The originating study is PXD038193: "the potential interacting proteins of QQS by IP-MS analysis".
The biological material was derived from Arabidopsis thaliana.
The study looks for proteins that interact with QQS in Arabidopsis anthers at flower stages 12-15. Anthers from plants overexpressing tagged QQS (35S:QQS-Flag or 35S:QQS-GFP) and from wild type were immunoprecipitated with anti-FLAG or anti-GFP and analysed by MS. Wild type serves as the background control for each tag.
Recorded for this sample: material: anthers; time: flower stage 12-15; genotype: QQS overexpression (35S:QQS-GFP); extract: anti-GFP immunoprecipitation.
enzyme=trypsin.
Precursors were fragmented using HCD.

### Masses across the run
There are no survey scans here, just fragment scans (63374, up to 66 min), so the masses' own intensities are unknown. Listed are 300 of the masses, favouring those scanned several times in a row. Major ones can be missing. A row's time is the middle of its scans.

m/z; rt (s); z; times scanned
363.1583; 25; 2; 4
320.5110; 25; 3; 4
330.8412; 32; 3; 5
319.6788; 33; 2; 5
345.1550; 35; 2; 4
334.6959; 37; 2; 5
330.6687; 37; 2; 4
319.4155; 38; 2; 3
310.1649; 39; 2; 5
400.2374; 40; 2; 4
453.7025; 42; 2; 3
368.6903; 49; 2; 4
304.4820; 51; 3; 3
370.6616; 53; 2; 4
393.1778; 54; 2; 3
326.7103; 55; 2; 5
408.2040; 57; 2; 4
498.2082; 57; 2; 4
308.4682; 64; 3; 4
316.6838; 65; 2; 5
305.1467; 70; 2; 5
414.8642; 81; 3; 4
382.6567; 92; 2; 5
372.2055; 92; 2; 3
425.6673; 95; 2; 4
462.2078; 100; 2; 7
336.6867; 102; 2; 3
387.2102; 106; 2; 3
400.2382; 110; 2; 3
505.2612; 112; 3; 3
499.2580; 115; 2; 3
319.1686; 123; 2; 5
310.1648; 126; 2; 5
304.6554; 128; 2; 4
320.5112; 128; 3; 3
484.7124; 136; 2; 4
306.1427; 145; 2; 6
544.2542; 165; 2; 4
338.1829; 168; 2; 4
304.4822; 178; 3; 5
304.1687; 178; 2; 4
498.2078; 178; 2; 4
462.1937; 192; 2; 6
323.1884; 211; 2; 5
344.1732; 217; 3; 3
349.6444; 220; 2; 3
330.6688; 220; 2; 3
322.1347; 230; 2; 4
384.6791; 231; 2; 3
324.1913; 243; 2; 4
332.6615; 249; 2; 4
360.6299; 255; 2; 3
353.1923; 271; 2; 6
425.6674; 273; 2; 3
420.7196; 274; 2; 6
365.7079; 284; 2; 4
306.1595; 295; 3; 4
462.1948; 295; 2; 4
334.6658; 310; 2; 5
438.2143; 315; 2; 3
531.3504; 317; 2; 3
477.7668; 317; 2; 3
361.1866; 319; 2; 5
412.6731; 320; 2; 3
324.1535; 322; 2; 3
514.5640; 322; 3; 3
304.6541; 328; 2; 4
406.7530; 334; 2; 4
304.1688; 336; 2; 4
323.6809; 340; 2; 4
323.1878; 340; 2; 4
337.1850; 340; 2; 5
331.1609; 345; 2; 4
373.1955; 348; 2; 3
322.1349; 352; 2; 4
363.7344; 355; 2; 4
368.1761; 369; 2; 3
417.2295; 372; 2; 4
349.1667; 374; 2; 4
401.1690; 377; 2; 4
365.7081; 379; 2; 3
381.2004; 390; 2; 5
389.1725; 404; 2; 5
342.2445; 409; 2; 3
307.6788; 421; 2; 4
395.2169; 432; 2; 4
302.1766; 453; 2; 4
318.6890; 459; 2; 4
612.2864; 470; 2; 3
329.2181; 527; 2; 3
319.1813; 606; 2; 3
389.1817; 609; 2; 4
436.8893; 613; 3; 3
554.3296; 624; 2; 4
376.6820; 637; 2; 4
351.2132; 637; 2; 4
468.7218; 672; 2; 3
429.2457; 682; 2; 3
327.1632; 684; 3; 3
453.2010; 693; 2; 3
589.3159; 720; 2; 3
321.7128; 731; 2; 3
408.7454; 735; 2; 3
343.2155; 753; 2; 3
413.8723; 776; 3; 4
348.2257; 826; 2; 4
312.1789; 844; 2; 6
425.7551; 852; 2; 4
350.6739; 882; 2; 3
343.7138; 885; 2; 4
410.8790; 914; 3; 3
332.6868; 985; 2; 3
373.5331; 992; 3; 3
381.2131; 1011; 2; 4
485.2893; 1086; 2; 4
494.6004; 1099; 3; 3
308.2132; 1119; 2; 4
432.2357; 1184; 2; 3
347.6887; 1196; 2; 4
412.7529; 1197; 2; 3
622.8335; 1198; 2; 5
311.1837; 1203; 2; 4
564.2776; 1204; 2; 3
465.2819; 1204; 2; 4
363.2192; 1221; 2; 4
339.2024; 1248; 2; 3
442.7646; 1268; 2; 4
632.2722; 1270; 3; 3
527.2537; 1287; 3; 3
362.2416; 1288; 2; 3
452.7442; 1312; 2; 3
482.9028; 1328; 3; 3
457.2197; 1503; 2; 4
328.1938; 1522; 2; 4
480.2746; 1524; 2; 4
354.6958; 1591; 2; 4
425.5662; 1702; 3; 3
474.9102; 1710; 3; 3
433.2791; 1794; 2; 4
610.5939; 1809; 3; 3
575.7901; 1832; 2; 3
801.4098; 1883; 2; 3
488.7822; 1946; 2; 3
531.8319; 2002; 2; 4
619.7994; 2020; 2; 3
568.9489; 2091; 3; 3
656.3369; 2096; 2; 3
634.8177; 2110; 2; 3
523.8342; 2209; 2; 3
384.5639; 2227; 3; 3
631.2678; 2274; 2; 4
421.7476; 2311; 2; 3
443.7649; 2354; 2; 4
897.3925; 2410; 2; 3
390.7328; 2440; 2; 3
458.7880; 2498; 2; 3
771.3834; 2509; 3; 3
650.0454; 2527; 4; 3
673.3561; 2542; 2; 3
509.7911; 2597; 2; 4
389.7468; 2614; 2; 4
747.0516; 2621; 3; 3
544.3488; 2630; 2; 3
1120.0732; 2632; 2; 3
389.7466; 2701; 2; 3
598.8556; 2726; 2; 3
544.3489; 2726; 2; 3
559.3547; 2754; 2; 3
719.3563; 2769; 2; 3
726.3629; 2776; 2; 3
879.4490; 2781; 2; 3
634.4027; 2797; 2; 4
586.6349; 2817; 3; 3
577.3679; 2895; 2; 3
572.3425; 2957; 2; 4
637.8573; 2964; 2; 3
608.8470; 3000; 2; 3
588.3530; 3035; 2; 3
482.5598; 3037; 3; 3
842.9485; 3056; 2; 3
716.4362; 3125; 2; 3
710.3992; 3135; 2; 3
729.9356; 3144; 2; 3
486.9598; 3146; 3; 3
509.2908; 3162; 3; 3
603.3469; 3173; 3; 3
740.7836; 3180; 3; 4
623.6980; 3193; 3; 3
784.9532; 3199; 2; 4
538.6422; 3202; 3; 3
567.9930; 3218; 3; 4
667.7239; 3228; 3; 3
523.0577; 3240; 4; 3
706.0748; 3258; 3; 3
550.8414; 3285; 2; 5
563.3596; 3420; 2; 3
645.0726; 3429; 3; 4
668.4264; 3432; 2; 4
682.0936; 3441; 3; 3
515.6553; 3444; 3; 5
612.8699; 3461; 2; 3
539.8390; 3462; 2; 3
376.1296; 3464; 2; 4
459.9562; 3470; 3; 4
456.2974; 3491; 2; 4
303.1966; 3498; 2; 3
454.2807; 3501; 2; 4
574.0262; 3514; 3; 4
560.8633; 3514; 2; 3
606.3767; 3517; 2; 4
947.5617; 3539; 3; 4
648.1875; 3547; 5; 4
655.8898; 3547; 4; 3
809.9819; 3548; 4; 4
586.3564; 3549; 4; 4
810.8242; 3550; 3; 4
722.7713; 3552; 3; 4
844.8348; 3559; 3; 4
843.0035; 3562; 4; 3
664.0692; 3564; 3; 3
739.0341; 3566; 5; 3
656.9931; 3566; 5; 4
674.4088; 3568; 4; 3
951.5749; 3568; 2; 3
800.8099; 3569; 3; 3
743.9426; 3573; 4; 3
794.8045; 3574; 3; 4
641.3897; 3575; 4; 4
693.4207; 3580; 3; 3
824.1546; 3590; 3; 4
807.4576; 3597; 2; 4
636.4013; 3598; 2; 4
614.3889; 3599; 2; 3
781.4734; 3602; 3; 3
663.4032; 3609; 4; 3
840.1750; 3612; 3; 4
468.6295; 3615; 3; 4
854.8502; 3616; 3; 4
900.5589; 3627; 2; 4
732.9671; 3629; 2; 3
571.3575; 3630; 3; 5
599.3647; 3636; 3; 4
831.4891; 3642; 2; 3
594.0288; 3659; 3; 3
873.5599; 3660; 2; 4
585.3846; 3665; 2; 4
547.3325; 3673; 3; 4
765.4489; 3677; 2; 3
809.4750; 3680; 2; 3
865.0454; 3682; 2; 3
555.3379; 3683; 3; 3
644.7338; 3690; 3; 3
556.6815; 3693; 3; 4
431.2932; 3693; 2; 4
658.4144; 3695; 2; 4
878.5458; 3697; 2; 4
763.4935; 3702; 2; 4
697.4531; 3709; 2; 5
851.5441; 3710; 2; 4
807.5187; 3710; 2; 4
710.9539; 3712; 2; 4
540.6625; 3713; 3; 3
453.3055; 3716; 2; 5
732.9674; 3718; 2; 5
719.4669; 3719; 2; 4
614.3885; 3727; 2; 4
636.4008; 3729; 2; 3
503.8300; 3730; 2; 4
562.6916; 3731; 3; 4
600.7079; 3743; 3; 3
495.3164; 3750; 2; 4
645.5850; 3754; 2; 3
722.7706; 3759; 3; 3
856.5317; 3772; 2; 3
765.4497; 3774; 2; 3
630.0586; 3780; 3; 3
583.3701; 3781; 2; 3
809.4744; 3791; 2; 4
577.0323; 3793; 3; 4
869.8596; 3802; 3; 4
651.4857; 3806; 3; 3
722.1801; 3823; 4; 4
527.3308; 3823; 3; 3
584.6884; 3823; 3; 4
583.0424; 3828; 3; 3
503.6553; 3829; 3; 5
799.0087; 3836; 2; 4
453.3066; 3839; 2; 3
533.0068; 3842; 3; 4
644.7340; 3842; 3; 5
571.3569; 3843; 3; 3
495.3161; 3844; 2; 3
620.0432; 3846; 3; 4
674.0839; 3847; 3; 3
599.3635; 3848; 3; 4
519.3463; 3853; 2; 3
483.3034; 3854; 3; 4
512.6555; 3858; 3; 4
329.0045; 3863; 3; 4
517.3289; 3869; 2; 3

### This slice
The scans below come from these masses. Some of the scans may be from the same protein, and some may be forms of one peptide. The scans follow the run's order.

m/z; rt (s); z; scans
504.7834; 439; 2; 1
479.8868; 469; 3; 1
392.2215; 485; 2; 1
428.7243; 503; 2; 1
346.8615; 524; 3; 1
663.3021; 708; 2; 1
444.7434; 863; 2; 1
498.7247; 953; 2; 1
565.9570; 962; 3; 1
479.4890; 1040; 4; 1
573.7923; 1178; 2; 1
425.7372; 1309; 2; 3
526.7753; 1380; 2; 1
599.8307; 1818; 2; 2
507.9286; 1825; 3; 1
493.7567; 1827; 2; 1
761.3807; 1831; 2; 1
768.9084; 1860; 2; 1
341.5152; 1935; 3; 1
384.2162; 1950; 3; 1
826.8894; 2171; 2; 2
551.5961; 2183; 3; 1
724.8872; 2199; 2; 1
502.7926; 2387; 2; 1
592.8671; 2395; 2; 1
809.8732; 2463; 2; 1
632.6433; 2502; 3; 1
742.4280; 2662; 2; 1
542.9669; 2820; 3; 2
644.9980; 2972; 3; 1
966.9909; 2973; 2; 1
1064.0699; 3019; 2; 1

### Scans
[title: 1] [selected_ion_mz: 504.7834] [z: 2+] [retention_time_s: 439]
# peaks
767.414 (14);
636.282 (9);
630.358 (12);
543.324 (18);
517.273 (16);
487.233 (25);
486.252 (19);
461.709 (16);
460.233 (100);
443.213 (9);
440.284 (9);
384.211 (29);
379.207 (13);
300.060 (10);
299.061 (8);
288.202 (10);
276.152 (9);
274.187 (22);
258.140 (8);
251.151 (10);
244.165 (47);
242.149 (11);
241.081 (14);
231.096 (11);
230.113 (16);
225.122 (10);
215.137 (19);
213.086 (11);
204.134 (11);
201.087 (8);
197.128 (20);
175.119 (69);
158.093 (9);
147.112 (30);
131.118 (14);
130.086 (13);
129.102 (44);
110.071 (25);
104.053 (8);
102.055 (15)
Best hit: LQHLAANNK (prob. 99%)
Source protein: Lipoamide acyltransferase component of branched-chain alpha-keto acid dehydrogenase complex, mitochondrial (BCE2, Q9M7Z1)
Identified fragments:
ion	m/z
H immonium	110.071
y1-H2O	129.102
y1-NH3	130.086
y1	147.112
b2-NH3	225.122
b2	242.149
b3	379.207
y7(2+)	384.211
y5	517.273
y6	630.358
y7	767.414

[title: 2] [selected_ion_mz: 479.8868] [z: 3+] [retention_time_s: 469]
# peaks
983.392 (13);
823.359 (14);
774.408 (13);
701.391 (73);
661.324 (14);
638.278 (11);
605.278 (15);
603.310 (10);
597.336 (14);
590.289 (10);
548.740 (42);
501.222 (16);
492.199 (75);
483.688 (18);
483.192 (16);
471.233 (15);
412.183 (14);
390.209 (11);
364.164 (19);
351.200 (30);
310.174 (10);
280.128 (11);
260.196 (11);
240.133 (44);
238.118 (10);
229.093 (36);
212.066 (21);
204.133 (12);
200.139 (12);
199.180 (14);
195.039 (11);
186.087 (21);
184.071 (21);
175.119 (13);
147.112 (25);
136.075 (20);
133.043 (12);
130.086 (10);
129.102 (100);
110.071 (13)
Best hit: NNLIC[Carbamidomethyl]GQHHC[Carbamidomethyl]GK (prob. 99%)
Source protein: Large ribosomal subunit protein uL2cz/uL2cy (rpl2-A, P56791)
Identified fragments:
ion	m/z
H immonium	110.071
y1-H2O	129.102
y1-NH3	130.086
C(cam) immonium	133.043
y1	147.112
int. GQ	186.087
y2	204.133
b2-NH3	212.066
b2	229.093
y3	364.164
y7(2+)	412.183
y8-NH3(2+)	483.688
y8(2+)	492.199
y4	501.222
y9(2+)	548.740
y10(2+)	605.278
y5	638.278
y7	823.359
y8	983.392

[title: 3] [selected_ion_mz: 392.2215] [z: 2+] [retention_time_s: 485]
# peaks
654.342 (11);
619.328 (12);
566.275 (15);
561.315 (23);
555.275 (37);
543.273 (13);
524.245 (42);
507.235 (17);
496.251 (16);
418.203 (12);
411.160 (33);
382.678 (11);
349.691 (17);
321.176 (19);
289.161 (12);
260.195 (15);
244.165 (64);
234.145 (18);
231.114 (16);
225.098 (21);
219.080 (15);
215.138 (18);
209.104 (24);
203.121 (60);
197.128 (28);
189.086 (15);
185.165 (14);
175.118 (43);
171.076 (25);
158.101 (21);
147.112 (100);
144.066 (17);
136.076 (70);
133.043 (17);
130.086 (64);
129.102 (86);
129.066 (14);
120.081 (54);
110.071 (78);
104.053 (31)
Best hit: HASDLIK (prob. 50%) or AHISDIK (prob. 20%) or TGHDIIK (prob. 20%)
The fragments do not clearly separate these candidates.
Source protein: DEAD-box ATP-dependent RNA helicase 14 (RH14, Q8H136) (or a close relative), if the peptide is right
Identified fragments for the first candidate:
ion	m/z
H immonium	110.071
y1-H2O	129.102
y1-NH3	130.086
y1	147.112
b2	209.104
y2	260.195
b4	411.160
a5	496.251
b5	524.245

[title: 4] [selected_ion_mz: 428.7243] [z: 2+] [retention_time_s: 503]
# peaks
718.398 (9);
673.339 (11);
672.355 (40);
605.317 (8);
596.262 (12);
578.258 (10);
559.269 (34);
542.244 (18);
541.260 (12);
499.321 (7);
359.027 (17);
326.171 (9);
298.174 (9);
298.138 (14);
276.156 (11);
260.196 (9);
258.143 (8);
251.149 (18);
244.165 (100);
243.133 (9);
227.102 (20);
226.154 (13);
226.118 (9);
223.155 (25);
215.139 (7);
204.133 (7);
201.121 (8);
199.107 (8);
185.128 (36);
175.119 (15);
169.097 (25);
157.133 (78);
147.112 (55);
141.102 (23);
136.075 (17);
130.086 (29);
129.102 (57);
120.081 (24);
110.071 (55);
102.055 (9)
Best hit: APEVTDPK (prob. 90%)
Source protein: Probable inactive receptor kinase At1g48480 (RKL1, Q9LP77)
Identified fragments:
ion	m/z
E immonium	102.055
y1-H2O	129.102
y1-NH3	130.086
a2	141.102
y1	147.112
b2	169.097
y2-H2O	226.154
y2	244.165
b3	298.138
int. PEV	326.171
int. PEVTD	542.244

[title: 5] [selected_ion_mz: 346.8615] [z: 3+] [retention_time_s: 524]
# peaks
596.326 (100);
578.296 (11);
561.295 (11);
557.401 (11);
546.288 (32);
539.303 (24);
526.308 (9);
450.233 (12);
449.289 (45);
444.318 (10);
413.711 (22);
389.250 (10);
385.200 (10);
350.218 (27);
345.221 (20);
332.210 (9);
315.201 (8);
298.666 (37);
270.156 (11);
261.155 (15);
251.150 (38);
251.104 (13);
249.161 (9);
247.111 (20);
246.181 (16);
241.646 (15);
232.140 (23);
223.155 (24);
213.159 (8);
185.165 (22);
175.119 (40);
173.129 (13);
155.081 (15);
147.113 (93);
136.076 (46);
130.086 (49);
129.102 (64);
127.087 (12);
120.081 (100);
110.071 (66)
Best hit: IVGGGEHTLR (prob. 99%)
Source protein: AP-4 complex subunit mu (AP4M, Q9SB50)
Identified fragments:
ion	m/z
H immonium	110.071
y1	175.119
a2	185.165
b2	213.159
y7(2+)	385.200
y3	389.250
y8(2+)	413.711
y4	526.308

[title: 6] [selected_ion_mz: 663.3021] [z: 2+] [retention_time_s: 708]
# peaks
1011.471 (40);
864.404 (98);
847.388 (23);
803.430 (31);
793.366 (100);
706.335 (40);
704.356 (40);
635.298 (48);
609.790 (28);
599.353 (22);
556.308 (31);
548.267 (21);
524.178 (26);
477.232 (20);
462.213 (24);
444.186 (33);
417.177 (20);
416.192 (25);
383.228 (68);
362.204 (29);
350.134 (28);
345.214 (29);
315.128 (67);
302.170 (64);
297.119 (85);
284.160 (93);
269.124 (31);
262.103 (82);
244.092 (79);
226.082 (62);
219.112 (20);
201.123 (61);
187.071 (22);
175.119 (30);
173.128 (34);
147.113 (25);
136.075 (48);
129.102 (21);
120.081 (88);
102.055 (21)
Best hit: ENAFASASADNTK (prob. 99%)
Source protein: Protein pleiotropic regulatory locus 1 (PRL1, Q42384)
Identified fragments:
ion	m/z
a1	102.055
F immonium	120.081
y1-H2O	129.102
y1	147.113
int. AD	187.071
int. AF	219.112
b2-H2O	226.082
b2	244.092
b3-H2O	297.119
b3	315.128
y3	362.204
b4-H2O	444.186
y4	477.232
y5	548.267
y6	635.298
y7	706.335
y8	793.366
y9	864.404
y10	1011.471

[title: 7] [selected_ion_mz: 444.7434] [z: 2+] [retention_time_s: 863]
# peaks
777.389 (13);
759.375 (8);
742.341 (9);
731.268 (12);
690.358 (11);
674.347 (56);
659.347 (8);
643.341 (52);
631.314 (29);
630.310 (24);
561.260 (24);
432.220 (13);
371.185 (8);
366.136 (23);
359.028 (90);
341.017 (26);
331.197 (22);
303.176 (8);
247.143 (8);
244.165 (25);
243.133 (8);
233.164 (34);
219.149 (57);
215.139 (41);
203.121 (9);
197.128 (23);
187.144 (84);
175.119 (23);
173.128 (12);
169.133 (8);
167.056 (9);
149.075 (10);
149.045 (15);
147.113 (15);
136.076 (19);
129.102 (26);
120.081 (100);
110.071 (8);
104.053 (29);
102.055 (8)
Best hit: TLIEEAGR (prob. 99%)
Source protein: AP-4 complex subunit mu (AP4M, Q9SB50)
Identified fragments:
ion	m/z
E immonium	102.055
y1	175.119
a2	187.144
b2-H2O	197.128
b2	215.139
y3	303.176
y4	432.220
y5	561.260
y6	674.347

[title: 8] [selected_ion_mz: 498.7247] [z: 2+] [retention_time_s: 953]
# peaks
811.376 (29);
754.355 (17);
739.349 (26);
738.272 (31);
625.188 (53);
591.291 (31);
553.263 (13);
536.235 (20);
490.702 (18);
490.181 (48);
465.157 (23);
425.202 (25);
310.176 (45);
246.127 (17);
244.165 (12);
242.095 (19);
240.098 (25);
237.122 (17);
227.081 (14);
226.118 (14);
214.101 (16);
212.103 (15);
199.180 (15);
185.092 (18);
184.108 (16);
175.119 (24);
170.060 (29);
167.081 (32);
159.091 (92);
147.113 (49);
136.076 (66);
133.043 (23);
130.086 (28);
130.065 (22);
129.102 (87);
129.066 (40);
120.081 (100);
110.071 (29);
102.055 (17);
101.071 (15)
Best hit: EQWQDYK (prob. 98%)
Source protein: Putative serine protease-like protein (Q8RWB6)
Identified fragments:
ion	m/z
Q immonium	101.071
a1	102.055
y1-H2O	129.102
y1-NH3	130.086
Y immonium	136.076
y1	147.113
W immonium	159.091
b2-H2O	240.098
y2	310.176
y3	425.202
y4-NH3	536.235
y4	553.263
y5	739.349

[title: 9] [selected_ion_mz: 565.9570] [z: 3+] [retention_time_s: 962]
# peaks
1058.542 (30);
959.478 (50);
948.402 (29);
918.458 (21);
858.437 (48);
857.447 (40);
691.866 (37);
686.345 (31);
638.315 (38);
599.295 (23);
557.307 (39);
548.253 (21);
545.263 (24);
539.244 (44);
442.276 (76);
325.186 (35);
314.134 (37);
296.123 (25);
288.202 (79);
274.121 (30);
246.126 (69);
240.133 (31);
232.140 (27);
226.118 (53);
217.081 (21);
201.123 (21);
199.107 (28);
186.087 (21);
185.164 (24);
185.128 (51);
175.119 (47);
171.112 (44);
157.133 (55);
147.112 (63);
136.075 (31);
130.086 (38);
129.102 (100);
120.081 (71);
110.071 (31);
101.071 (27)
Best hit: PTDPQVVTGSHDTTIK (prob. 90%)
Source protein: Protein pleiotropic regulatory locus 1 (PRL1, Q42384)
Identified fragments:
ion	m/z
Q immonium	101.071
H immonium	110.071
y1-H2O	129.102
y1-NH3	130.086
y1	147.112
a2	171.112
b2	199.107
b3-H2O	296.123
b3	314.134
int. PQV	325.186
b5	539.244
b6	638.315
y13(2+)	691.866
y8	858.437
y9	959.478
y10	1058.542

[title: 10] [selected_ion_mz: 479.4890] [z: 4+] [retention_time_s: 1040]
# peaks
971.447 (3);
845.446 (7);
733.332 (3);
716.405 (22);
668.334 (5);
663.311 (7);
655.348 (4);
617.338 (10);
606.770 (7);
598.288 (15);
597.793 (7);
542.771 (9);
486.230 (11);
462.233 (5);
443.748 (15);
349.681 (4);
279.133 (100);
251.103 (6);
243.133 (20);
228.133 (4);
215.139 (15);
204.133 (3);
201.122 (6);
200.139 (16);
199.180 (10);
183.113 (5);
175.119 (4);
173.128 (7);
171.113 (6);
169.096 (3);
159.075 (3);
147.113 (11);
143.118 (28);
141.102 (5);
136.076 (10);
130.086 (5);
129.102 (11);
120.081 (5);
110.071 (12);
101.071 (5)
Best hit: GLDYLHSQGTSTSHGNIK (prob. 60%)
Source protein: Probable inactive receptor kinase At1g48480 (RKL1, Q9LP77), if the peptide is right
Identified fragments:
ion	m/z
Q immonium	101.071
H immonium	110.071
y1-H2O	129.102
y1-NH3	130.086
Y immonium	136.076
a2	143.118
y1	147.113
b2	171.113
b9(2+)	486.230
y6	655.348
y13-H2O(2+)	668.334
b9	971.447

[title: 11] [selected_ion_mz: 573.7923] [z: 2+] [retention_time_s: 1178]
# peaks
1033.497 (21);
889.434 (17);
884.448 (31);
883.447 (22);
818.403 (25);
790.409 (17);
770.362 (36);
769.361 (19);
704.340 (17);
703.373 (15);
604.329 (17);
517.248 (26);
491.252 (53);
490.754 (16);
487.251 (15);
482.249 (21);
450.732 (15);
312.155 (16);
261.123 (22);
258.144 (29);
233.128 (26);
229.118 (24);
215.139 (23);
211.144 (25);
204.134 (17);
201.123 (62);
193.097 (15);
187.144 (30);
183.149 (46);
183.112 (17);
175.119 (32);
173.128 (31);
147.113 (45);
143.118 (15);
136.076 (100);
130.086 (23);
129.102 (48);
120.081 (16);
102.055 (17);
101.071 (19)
Best hit: LSELDHTFGK (prob. 99%)
Source protein: S5 DRBM domain-containing protein (At1g64880, A0A178WD24)
Identified fragments:
ion	m/z
E immonium	102.055
F immonium	120.081
y1-H2O	129.102
y1-NH3	130.086
y1	147.113
a2	173.128
b2-H2O	183.112
b2	201.123
y2	204.134
b3-H2O	312.155
y9(2+)	517.248
y6	704.340
y9	1033.497

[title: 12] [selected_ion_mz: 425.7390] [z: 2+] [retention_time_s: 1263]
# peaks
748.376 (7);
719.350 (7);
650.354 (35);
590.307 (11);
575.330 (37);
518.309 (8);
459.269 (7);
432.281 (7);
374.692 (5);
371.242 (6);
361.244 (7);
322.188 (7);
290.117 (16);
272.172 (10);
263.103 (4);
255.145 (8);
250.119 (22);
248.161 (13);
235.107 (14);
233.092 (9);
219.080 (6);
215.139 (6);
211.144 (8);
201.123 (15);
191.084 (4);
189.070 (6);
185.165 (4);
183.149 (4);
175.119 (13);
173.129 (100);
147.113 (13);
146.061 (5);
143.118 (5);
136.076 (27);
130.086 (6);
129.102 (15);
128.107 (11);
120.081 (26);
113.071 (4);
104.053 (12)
Best hit: SLSMALTK (prob. 99%)
Source protein: Lipoamide acyltransferase component of branched-chain alpha-keto acid dehydrogenase complex, mitochondrial (BCE2, Q9M7Z1)
Identified fragments:
ion	m/z
M immonium	104.053
y1-H2O	129.102
y1-NH3	130.086
y1	147.113
a2	173.129
b2	201.123
y2	248.161
int. SMA	290.117
y3	361.244
y4	432.281
y6	650.354

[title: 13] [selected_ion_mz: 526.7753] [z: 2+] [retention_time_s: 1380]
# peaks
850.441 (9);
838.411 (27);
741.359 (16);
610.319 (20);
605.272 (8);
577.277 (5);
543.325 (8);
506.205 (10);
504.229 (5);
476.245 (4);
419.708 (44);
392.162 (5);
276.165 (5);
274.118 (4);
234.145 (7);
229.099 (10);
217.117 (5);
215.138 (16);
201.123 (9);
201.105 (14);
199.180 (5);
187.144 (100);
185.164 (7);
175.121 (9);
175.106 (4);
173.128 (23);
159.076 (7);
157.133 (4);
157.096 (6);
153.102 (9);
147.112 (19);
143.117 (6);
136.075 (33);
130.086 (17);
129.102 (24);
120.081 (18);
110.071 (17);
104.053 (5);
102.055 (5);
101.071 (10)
Best hit: TIPMYNVSK (prob. 99%)
Source protein: AP-4 complex subunit mu (AP4M, Q9SB50)
Identified fragments:
ion	m/z
M immonium	104.053
y1-H2O	129.102
y1-NH3	130.086
Y immonium	136.075
y1	147.112
a2	187.144
int. PM-CO	201.105
b2	215.138
y2-NH3	217.117
int. PM	229.099
y2	234.145
int. PMY	392.162
y7(2+)	419.708
int. PMYN	506.205
int. PMYNV	605.272
y5	610.319
y6	741.359
y7	838.411

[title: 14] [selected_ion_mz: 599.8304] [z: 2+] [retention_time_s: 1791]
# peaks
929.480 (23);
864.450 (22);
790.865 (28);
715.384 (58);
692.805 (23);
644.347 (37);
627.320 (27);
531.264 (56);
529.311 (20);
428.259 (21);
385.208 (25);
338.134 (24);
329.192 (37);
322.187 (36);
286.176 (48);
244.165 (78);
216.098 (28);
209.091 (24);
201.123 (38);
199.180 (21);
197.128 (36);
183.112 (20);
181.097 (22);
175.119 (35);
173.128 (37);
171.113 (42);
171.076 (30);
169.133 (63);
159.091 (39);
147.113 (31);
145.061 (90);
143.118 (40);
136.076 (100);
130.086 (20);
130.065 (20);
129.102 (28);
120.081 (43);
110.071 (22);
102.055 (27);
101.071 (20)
Best hit: GLVDVAIGGNQR (prob. 99%)
Source protein: Putative serine protease-like protein (Q8RWB6)
Identified fragments:
ion	m/z
Q immonium	101.071
a2	143.118
b2	171.113
y1	175.119
b4	385.208
y5	531.264
y6-NH3	627.320
y6	644.347
y7	715.384
y9	929.480

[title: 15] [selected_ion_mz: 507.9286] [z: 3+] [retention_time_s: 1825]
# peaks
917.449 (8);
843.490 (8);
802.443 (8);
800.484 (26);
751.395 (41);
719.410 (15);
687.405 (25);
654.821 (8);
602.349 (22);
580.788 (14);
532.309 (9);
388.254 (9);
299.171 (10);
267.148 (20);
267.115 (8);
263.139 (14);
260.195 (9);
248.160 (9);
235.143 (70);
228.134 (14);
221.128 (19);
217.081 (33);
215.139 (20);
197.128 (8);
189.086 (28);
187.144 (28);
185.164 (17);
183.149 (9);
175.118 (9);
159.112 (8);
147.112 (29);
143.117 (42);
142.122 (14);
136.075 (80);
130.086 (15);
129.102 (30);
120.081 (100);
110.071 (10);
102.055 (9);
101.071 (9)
Best hit: LTFSQEFHGNITK (prob. 90%)
Source protein: AP-4 complex subunit mu (AP4M, Q9SB50)
Identified fragments:
ion	m/z
Q immonium	101.071
E immonium	102.055
H immonium	110.071
F immonium	120.081
y1-H2O	129.102
y1-NH3	130.086
y1	147.112
a2	187.144
b2-H2O	197.128
b2	215.139
y2	248.160
y5	532.309
y10(2+)	580.788

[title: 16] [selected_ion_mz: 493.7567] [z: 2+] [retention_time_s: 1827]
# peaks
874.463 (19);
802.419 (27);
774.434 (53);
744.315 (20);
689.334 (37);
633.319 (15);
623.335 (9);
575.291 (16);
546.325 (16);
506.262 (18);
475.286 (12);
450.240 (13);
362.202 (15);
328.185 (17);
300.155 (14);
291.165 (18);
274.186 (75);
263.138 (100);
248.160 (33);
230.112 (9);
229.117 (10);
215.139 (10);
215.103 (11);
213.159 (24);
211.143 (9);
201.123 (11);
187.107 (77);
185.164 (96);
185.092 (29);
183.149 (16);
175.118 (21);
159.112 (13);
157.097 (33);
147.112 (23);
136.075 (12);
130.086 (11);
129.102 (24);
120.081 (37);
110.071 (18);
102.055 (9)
Best hit: SPLNWDVR (prob. 99%)
Source protein: Probable inactive receptor kinase At1g48480 (RKL1, Q9LP77)
Identified fragments:
ion	m/z
a2	157.097
y1	175.118
b2	185.092
y2	274.186
y7(2+)	450.240
y4	575.291
y5	689.334
y6	802.419
Likely interfering peptide: LVDLALASGK/2 at m/z 493.80, with y1 147.112, b2 213.159, y3 291.165, b3 328.185, y4 362.202, y5 475.286, y6 546.325, y8 774.434

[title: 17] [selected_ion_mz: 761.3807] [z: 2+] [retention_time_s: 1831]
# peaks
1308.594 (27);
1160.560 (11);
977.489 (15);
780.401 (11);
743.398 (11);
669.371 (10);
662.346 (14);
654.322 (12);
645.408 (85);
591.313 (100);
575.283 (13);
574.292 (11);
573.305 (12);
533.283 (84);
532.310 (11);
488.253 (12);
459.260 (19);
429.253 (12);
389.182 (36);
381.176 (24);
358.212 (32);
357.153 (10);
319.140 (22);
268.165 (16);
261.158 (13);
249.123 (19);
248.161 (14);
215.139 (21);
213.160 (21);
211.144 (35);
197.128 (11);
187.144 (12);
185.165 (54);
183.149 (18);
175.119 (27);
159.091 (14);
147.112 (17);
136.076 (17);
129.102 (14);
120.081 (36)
Same neutral mass as scan 15, at another charge and at about the same time. Recurring here: that scan's b2, y1, y2 and y5.
Best hit: LTFSQEFHGNITK (prob. 80%)
Source protein: AP-4 complex subunit mu (AP4M, Q9SB50), if the peptide is right
Identified fragments:
ion	m/z
F immonium	120.081
y1-H2O	129.102
y1	147.112
a2	187.144
b2-H2O	197.128
b2	215.139
y2	248.161
y5	532.310
y11(2+)	654.322
y6	669.371
y10	1160.560

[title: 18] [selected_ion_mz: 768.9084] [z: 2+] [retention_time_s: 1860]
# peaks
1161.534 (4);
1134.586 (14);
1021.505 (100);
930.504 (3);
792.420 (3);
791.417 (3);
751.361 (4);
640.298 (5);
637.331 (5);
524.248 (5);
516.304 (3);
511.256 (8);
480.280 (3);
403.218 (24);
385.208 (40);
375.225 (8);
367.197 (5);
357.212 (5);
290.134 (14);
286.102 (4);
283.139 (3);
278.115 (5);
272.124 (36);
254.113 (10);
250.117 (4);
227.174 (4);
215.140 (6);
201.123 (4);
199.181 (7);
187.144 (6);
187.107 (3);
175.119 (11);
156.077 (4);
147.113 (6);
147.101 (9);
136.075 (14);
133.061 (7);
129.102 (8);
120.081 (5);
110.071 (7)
Best hit: STTIIPANVSSYQR (prob. 80%)
Source protein: Protein pleiotropic regulatory locus 1 (PRL1, Q42384), if the peptide is right
Identified fragments:
ion	m/z
Y immonium	136.075
y1	175.119
int. VS	187.107
int. TI-CO	187.144
int. II-CO	199.181
int. TI	215.140
int. II	227.174
b3-H2O	272.124
int. PAN	283.139
b3	290.134
a4	375.225
b4-H2O	385.208
b4	403.218
y9(2+)	511.256
b5	516.304
y5	640.298
y9	1021.505
y10	1134.586

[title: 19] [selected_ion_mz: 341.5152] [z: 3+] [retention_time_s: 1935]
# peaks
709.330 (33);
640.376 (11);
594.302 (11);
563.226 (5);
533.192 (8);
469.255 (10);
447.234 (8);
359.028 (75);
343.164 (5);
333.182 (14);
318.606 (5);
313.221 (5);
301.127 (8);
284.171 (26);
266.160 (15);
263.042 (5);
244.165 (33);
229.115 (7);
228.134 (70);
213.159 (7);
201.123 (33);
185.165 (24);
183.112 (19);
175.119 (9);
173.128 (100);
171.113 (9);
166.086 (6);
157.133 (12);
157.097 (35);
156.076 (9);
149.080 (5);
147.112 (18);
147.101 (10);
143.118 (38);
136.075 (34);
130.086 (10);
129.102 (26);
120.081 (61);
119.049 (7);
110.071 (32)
Best hit: LSLDFYHK (prob. 99%)
Source protein: La-related protein 1A (LARP1A, Q940X9)
Identified fragments:
ion	m/z
H immonium	110.071
F immonium	120.081
y1-H2O	129.102
y1-NH3	130.086
Y immonium	136.075
y1	147.112
a2	173.128
b2-H2O	183.112
b2	201.123
y2-H2O	266.160
y2	284.171
int. YH	301.127
y3	447.234
int. DFYH	563.226
y4	594.302
y5	709.330

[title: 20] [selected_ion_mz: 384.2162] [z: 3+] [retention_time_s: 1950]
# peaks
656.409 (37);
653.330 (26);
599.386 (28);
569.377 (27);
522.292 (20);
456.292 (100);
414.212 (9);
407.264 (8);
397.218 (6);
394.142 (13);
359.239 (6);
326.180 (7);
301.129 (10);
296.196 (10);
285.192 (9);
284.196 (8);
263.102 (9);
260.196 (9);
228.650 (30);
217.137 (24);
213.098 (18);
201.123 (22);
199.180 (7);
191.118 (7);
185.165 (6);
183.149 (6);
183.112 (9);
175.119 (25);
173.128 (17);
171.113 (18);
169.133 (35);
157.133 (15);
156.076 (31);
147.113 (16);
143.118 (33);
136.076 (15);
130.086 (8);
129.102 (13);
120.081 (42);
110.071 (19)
Best hit: LYHLQVALGH (prob. 65%) or VAIGSQWVYK (prob. 15%)
The fragments do not clearly separate these candidates.
Source protein: Glutathione S-transferase DHAR1, mitochondrial (DHAR1, Q9FWR4), if the peptide is right
Identified fragments for the first candidate:
ion	m/z
H immonium	110.071
Y immonium	136.076
y1	156.076
y2	213.098
y3	326.180
y4	397.218
b3	414.212

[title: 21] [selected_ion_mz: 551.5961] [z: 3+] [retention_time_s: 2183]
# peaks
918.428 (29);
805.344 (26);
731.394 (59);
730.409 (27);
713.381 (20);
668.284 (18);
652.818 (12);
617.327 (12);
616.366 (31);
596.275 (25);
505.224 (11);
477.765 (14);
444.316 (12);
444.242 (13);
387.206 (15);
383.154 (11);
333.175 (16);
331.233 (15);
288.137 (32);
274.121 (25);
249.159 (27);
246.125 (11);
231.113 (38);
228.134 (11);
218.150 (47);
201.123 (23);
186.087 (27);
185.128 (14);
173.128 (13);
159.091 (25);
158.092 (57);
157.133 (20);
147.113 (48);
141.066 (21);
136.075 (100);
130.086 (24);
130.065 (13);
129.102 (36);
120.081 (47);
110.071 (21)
Best hit: NAYIC[Carbamidomethyl]LIHYGDGEK (prob. 99%)
Source protein: Large ribosomal subunit protein uL2cz/uL2cy (rpl2-A, P56791)
Identified fragments:
ion	m/z
H immonium	110.071
y1-H2O	129.102
y1-NH3	130.086
Y immonium	136.075
y1	147.113
a2	158.092
b2	186.087
y3	333.175
int. IC[Carbamidomethyl]L	387.206
y5	505.224
y10(2+)	596.275
y11(2+)	652.818
y6	668.284
y7	805.344
y8	918.428

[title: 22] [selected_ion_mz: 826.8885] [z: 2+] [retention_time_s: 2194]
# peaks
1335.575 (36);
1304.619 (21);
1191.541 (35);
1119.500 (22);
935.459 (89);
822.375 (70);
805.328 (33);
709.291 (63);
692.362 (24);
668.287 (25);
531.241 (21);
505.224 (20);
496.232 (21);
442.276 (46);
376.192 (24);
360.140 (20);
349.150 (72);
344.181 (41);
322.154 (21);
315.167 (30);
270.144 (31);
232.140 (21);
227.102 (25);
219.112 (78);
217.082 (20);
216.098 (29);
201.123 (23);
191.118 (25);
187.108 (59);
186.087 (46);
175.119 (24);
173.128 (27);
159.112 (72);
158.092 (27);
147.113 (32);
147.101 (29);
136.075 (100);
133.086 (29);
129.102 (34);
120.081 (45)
Same neutral mass as scan 21, at another charge and at about the same time. The peaks in common include scan 21's b2, y1, y5 and y6.
Best hit: NAYIC[Carbamidomethyl]LIHYGDGEK (prob. 90%)
Source protein: Large ribosomal subunit protein uL2cz/uL2cy (rpl2-A, P56791)
Identified fragments:
ion	m/z
y1-H2O	129.102
Y immonium	136.075
y1	147.113
a2	158.092
b2	186.087
y3-H2O	315.167
b3	349.150
y5	505.224
y6	668.287
y10	1191.541
y11	1304.619

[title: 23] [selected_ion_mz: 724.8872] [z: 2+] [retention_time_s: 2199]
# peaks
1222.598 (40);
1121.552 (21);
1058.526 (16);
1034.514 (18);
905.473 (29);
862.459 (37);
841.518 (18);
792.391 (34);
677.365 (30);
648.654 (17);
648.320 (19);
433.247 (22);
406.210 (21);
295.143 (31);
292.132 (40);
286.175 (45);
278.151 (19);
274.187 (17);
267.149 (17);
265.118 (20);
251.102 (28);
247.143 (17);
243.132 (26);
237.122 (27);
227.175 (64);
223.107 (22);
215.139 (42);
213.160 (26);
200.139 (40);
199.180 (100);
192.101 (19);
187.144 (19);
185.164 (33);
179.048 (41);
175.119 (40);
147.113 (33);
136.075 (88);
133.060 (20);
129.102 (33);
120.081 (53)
Best hit: ILTSEIDGTIQMK (prob. 99%)
Source protein: AP-4 complex subunit mu (AP4M, Q9SB50)
Identified fragments:
ion	m/z
y1-H2O	129.102
y1	147.113
a2	199.180
b2	227.175
y2	278.151
y3	406.210
y6	677.365
y7	792.391
y8	905.473
y9	1034.514
y10	1121.552
y11	1222.598

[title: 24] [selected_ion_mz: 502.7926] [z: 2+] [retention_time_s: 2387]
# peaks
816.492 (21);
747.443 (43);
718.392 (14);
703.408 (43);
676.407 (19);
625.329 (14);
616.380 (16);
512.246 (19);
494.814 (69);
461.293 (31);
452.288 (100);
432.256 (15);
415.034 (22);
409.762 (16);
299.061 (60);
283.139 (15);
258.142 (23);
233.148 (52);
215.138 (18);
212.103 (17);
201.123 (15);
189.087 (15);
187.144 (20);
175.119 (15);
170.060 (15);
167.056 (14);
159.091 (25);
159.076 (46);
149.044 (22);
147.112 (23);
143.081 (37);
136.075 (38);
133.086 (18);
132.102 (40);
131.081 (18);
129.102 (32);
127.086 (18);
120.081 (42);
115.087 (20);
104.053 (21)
Best hit: STLSALLGSR (prob. 90%)
Source protein: P-loop NTPase domain-containing protein LPA1 homolog 1 (At5g60760, Q9FJH9) (or a close relative)
Identified fragments:
ion	m/z
y1	175.119
b2	189.087
y4	432.256
y6	616.380
y7	703.408
y8	816.492

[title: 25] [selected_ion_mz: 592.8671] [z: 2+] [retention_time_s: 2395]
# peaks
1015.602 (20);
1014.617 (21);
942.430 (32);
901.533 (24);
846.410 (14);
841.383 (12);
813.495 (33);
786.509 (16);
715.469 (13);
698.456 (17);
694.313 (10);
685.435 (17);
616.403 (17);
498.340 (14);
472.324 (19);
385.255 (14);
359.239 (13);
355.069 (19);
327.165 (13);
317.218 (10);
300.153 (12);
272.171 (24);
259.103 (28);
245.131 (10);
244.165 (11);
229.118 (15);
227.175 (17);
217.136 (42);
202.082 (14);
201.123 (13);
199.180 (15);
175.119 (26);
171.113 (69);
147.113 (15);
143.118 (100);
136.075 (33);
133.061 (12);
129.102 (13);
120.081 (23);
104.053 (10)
Best hit: AVLDAVTVVAVK (prob. 99%)
Source protein: Probable inactive receptor kinase At1g48480 (RKL1, Q9LP77)
Identified fragments:
ion	m/z
y1-H2O	129.102
a2	143.118
y1	147.113
b2	171.113
int. LDA	300.153
y3	317.218
y6	616.403
y7	715.469
y8	786.509
y9	901.533
y10	1014.617

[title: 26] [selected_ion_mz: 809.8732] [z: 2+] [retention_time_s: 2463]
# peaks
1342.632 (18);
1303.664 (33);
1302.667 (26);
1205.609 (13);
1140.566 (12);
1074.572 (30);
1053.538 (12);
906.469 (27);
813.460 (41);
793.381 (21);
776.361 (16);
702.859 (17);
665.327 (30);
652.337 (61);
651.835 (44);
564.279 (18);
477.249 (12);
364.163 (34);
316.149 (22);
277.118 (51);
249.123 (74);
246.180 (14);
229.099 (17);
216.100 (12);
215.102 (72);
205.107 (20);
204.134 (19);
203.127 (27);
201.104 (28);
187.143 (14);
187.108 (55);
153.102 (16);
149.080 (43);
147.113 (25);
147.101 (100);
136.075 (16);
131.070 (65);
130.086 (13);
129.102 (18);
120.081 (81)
Best hit: FESDSFLQTSLC[Carbamidomethyl]GK (prob. 99%)
Source protein: Probable inactive receptor kinase At1g48480 (RKL1, Q9LP77)
Identified fragments:
ion	m/z
F immonium	120.081
y1-H2O	129.102
y1-NH3	130.086
y1	147.113
y2-NH3	187.108
y2	204.134
a2	249.123
b2	277.118
y3	364.163
y4	477.249
y5	564.279
y6	665.327
y7-NH3	776.361
y7	793.381
y8	906.469
y9	1053.538
y10	1140.566
y12	1342.632

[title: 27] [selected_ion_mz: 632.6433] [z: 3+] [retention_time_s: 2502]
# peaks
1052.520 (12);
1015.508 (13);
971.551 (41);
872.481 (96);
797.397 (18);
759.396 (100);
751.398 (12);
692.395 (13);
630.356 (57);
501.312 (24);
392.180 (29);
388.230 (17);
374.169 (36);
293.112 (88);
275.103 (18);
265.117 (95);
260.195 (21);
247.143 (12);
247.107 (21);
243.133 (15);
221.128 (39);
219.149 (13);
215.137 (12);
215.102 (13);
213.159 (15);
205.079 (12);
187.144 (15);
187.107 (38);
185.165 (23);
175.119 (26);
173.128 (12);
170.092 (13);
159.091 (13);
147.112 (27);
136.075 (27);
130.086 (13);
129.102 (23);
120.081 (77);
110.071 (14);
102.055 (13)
Best hit: GGTSGSSSAFEHVFVGEIK (prob. 60%)
Source protein: Putative serine protease-like protein (Q8RWB6), if the peptide is right
Identified fragments:
ion	m/z
E immonium	102.055
H immonium	110.071
F immonium	120.081
y1-H2O	129.102
y1-NH3	130.086
y1	147.112
y2	260.195
y6	692.395
y15(2+)	797.397

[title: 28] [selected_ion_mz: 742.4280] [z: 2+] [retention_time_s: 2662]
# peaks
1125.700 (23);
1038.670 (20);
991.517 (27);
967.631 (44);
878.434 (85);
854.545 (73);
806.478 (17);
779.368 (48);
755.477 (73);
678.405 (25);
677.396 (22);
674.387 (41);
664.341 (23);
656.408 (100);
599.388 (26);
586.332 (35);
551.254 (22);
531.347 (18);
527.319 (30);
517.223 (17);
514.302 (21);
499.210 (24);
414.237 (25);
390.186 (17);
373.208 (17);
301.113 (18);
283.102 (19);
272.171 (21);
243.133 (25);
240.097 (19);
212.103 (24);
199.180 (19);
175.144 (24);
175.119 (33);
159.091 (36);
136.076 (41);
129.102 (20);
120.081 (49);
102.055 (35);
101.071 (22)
Best hit: GATESAIVVGPTLLR (prob. 99%)
Source protein: Protein pleiotropic regulatory locus 1 (PRL1, Q42384)
Identified fragments:
ion	m/z
a2	101.071
E immonium	102.055
y1	175.119
b3-H2O	212.103
b6-H2O	499.210
b6	517.223
y5	599.388
y6	656.408
y7	755.477
y8	854.545
y9	967.631
y10	1038.670
y11	1125.700

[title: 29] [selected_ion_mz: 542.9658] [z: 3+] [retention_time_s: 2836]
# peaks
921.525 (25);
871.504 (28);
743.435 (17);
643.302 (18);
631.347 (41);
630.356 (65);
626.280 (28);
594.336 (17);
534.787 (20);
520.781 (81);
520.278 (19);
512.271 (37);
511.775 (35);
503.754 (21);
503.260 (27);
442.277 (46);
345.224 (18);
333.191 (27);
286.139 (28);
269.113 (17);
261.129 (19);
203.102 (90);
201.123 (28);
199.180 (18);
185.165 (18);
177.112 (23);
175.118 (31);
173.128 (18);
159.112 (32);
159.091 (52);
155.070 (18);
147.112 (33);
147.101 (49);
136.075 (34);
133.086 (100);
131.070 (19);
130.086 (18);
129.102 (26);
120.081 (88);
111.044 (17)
Best hit: QGTENLLGALSTPAVR (prob. 90%)
Source protein: Lipoamide acyltransferase component of branched-chain alpha-keto acid dehydrogenase complex, mitochondrial (BCE2, Q9M7Z1)
Identified fragments:
ion	m/z
y1	175.118
y3	345.224
y4	442.277
b6-NH3	626.280
y6	630.356
b6	643.302
y7	743.435
y9	871.504

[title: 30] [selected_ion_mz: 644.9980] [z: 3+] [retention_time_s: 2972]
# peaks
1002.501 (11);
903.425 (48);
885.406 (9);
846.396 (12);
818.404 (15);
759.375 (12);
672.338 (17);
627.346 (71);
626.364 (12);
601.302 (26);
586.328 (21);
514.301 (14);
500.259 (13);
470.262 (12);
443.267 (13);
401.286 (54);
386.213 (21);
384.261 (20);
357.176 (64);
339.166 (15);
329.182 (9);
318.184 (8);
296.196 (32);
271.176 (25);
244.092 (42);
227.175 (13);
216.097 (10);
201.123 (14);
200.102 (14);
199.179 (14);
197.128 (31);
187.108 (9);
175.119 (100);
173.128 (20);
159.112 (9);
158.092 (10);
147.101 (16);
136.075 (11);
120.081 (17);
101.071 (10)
Best hit: VSDFGLAQLVGSSATNPNR (prob. 99%)
Source protein: Probable inactive receptor kinase At1g48480 (RKL1, Q9LP77)
Identified fragments:
ion	m/z
Q immonium	101.071
F immonium	120.081
y1-NH3	158.092
a2	159.112
y1	175.119
b2	187.108
y3	386.213
y4	500.259
y5	601.302
y6	672.338
y7	759.375
b8	818.404
y8	846.396
y9-H2O	885.406
y9	903.425
y10	1002.501

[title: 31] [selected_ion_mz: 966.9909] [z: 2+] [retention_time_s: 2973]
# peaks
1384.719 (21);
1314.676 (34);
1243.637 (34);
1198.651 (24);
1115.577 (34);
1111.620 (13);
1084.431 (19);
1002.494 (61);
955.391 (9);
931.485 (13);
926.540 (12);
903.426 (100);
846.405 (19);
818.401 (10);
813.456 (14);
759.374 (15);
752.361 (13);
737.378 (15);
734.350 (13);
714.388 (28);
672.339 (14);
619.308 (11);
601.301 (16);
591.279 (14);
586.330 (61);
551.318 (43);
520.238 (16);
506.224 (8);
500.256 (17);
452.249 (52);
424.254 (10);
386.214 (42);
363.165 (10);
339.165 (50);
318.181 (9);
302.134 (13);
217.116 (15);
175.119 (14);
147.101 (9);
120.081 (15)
The same neutral mass as scan 30, at another charge and at about the same time. Recurring here: scan 30's y3, y4, y5, y6, y7, y8, y9 and y10.
Best hit: VSDFGLAQLVGSSATNPNR (prob. 99%)
Source protein: Probable inactive receptor kinase At1g48480 (RKL1, Q9LP77)
Identified fragments:
ion	m/z
F immonium	120.081
y1	175.119
b3	302.134
int. FGL	318.181
y3	386.214
y4	500.256
b5	506.224
y5	601.301
b6	619.308
y6	672.339
y14(2+)	714.388
y7	759.374
b8	818.401
y8	846.405
y9	903.426
b9	931.485
y10	1002.494
y11	1115.577
y12	1243.637
y13	1314.676

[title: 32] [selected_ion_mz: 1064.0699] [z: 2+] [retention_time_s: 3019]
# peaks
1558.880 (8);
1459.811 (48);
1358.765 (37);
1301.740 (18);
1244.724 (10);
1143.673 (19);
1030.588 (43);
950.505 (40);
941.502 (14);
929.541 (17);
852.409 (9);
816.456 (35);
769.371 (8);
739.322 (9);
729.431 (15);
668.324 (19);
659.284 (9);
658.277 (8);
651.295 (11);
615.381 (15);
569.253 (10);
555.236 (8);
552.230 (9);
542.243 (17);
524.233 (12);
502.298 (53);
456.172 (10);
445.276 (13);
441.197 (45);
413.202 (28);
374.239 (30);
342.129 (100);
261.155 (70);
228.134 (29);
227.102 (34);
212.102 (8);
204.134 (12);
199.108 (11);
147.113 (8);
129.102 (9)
Best hit: LNPEDVTGGTITLSNIGAIGGK (prob. 99%)
Source protein: Lipoamide acyltransferase component of branched-chain alpha-keto acid dehydrogenase complex, mitochondrial (BCE2, Q9M7Z1)
Identified fragments:
ion	m/z
y1-H2O	129.102
y1	147.113
int. PE-CO	199.108
y2	204.134
int. NP	212.102
int. PE	227.102
b2	228.134
y3	261.155
int. PED	342.129
y4	374.239
int. PEDV	441.197
y5	445.276
int. NPED	456.172
y6	502.298
int. PEDVT	542.243
b5-NH3	552.230
b5	569.253
y7	615.381
b6-NH3	651.295
b6	668.324
y8	729.431
b7	769.371
y9	816.456
y10	929.541
y20-H2O(2+)	941.502
y20(2+)	950.505
y11	1030.588
y12	1143.673
y13	1244.724
y14	1301.740
y15	1358.765
y16	1459.811
y17	1558.880

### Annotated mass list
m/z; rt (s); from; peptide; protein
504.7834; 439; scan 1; LQHLAANNK; BCE2
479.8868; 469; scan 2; NNLIC[Carbamidomethyl]GQHHC[Carbamidomethyl]GK; rpl2-A
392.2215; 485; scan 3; HASDLIK (uncertain); RH14 (or a close relative), if the peptide is right
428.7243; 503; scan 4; APEVTDPK; RKL1
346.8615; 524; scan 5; IVGGGEHTLR; AP4M
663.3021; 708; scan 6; ENAFASASADNTK; PRL1
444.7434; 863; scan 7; TLIEEAGR; AP4M
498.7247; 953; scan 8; EQWQDYK; Putative serine protease-like protein (Q8RWB6)
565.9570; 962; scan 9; PTDPQVVTGSHDTTIK; PRL1
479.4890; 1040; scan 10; GLDYLHSQGTSTSHGNIK (uncertain); RKL1, if the peptide is right
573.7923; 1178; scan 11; LSELDHTFGK; S5 DRBM domain-containing protein (A0A178WD24)
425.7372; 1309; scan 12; SLSMALTK; BCE2
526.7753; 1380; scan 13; TIPMYNVSK; AP4M
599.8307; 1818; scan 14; GLVDVAIGGNQR; Putative serine protease-like protein (Q8RWB6)
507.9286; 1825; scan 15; LTFSQEFHGNITK; AP4M
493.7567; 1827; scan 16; SPLNWDVR; RKL1
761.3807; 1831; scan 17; LTFSQEFHGNITK (uncertain); AP4M, if the peptide is right
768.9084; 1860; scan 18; STTIIPANVSSYQR (uncertain); PRL1, if the peptide is right
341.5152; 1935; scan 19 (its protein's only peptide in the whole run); LSLDFYHK; LARP1A (rests on one peptide)
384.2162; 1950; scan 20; LYHLQVALGH (uncertain); DHAR1, if the peptide is right
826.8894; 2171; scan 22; NAYIC[Carbamidomethyl]LIHYGDGEK; rpl2-A
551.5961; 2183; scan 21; NAYIC[Carbamidomethyl]LIHYGDGEK; rpl2-A
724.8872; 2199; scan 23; ILTSEIDGTIQMK; AP4M
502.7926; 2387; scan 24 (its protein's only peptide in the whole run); STLSALLGSR; At5g60760 (or a close relative) (rests on one peptide)
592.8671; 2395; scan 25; AVLDAVTVVAVK; RKL1
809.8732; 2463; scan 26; FESDSFLQTSLC[Carbamidomethyl]GK; RKL1
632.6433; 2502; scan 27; GGTSGSSSAFEHVFVGEIK (uncertain); Putative serine protease-like protein (Q8RWB6), if the peptide is right
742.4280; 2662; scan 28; GATESAIVVGPTLLR; PRL1
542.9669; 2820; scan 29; QGTENLLGALSTPAVR; BCE2
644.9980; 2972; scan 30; VSDFGLAQLVGSSATNPNR; RKL1
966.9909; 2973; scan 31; VSDFGLAQLVGSSATNPNR; RKL1
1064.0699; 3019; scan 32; LNPEDVTGGTITLSNIGAIGGK; BCE2

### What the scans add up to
- Scans 1, 12, 29 and 32: 4 peptides of Lipoamide acyltransferase component of branched-chain alpha-keto acid dehydrogenase complex, mitochondrial (BCE2, Q9M7Z1). These scans cover residues 174-189, 315-322 and 378-408 of its 483 residues.
- Scans 2, 21 and 22: 2 peptides of Large ribosomal subunit protein uL2cz/uL2cy (rpl2-A, P56791). These scans cover residues 28-39 and 86-99 of its 274 residues.
- Scans 4, 16, 25, 26, 30 and 31: 5 peptides of Probable inactive receptor kinase At1g48480 (RKL1, Q9LP77). These scans cover residues 213-226, 388-399, 464-471, 512-530 and 536-543 of its 655 residues. Scan 10 may belong here too.
- Scans 5, 7, 13, 15 and 23: 5 peptides of AP-4 complex subunit mu (AP4M, Q9SB50). These scans cover residues 205-217, 304-311, 375-384, 387-399 and 409-417 of its 451 residues. Scan 17 may belong here too.
- Scans 6, 9 and 28: 3 peptides of Protein pleiotropic regulatory locus 1 (PRL1, Q42384). These scans cover residues 99-113, 312-327 and 356-368 of its 486 residues. Scan 18 may belong here too.
- Scans 8 and 14: 2 peptides of Putative serine protease-like protein (Q8RWB6). These scans cover residues 7-18 and 133-139 of its 434 residues. Scan 27 may belong here too.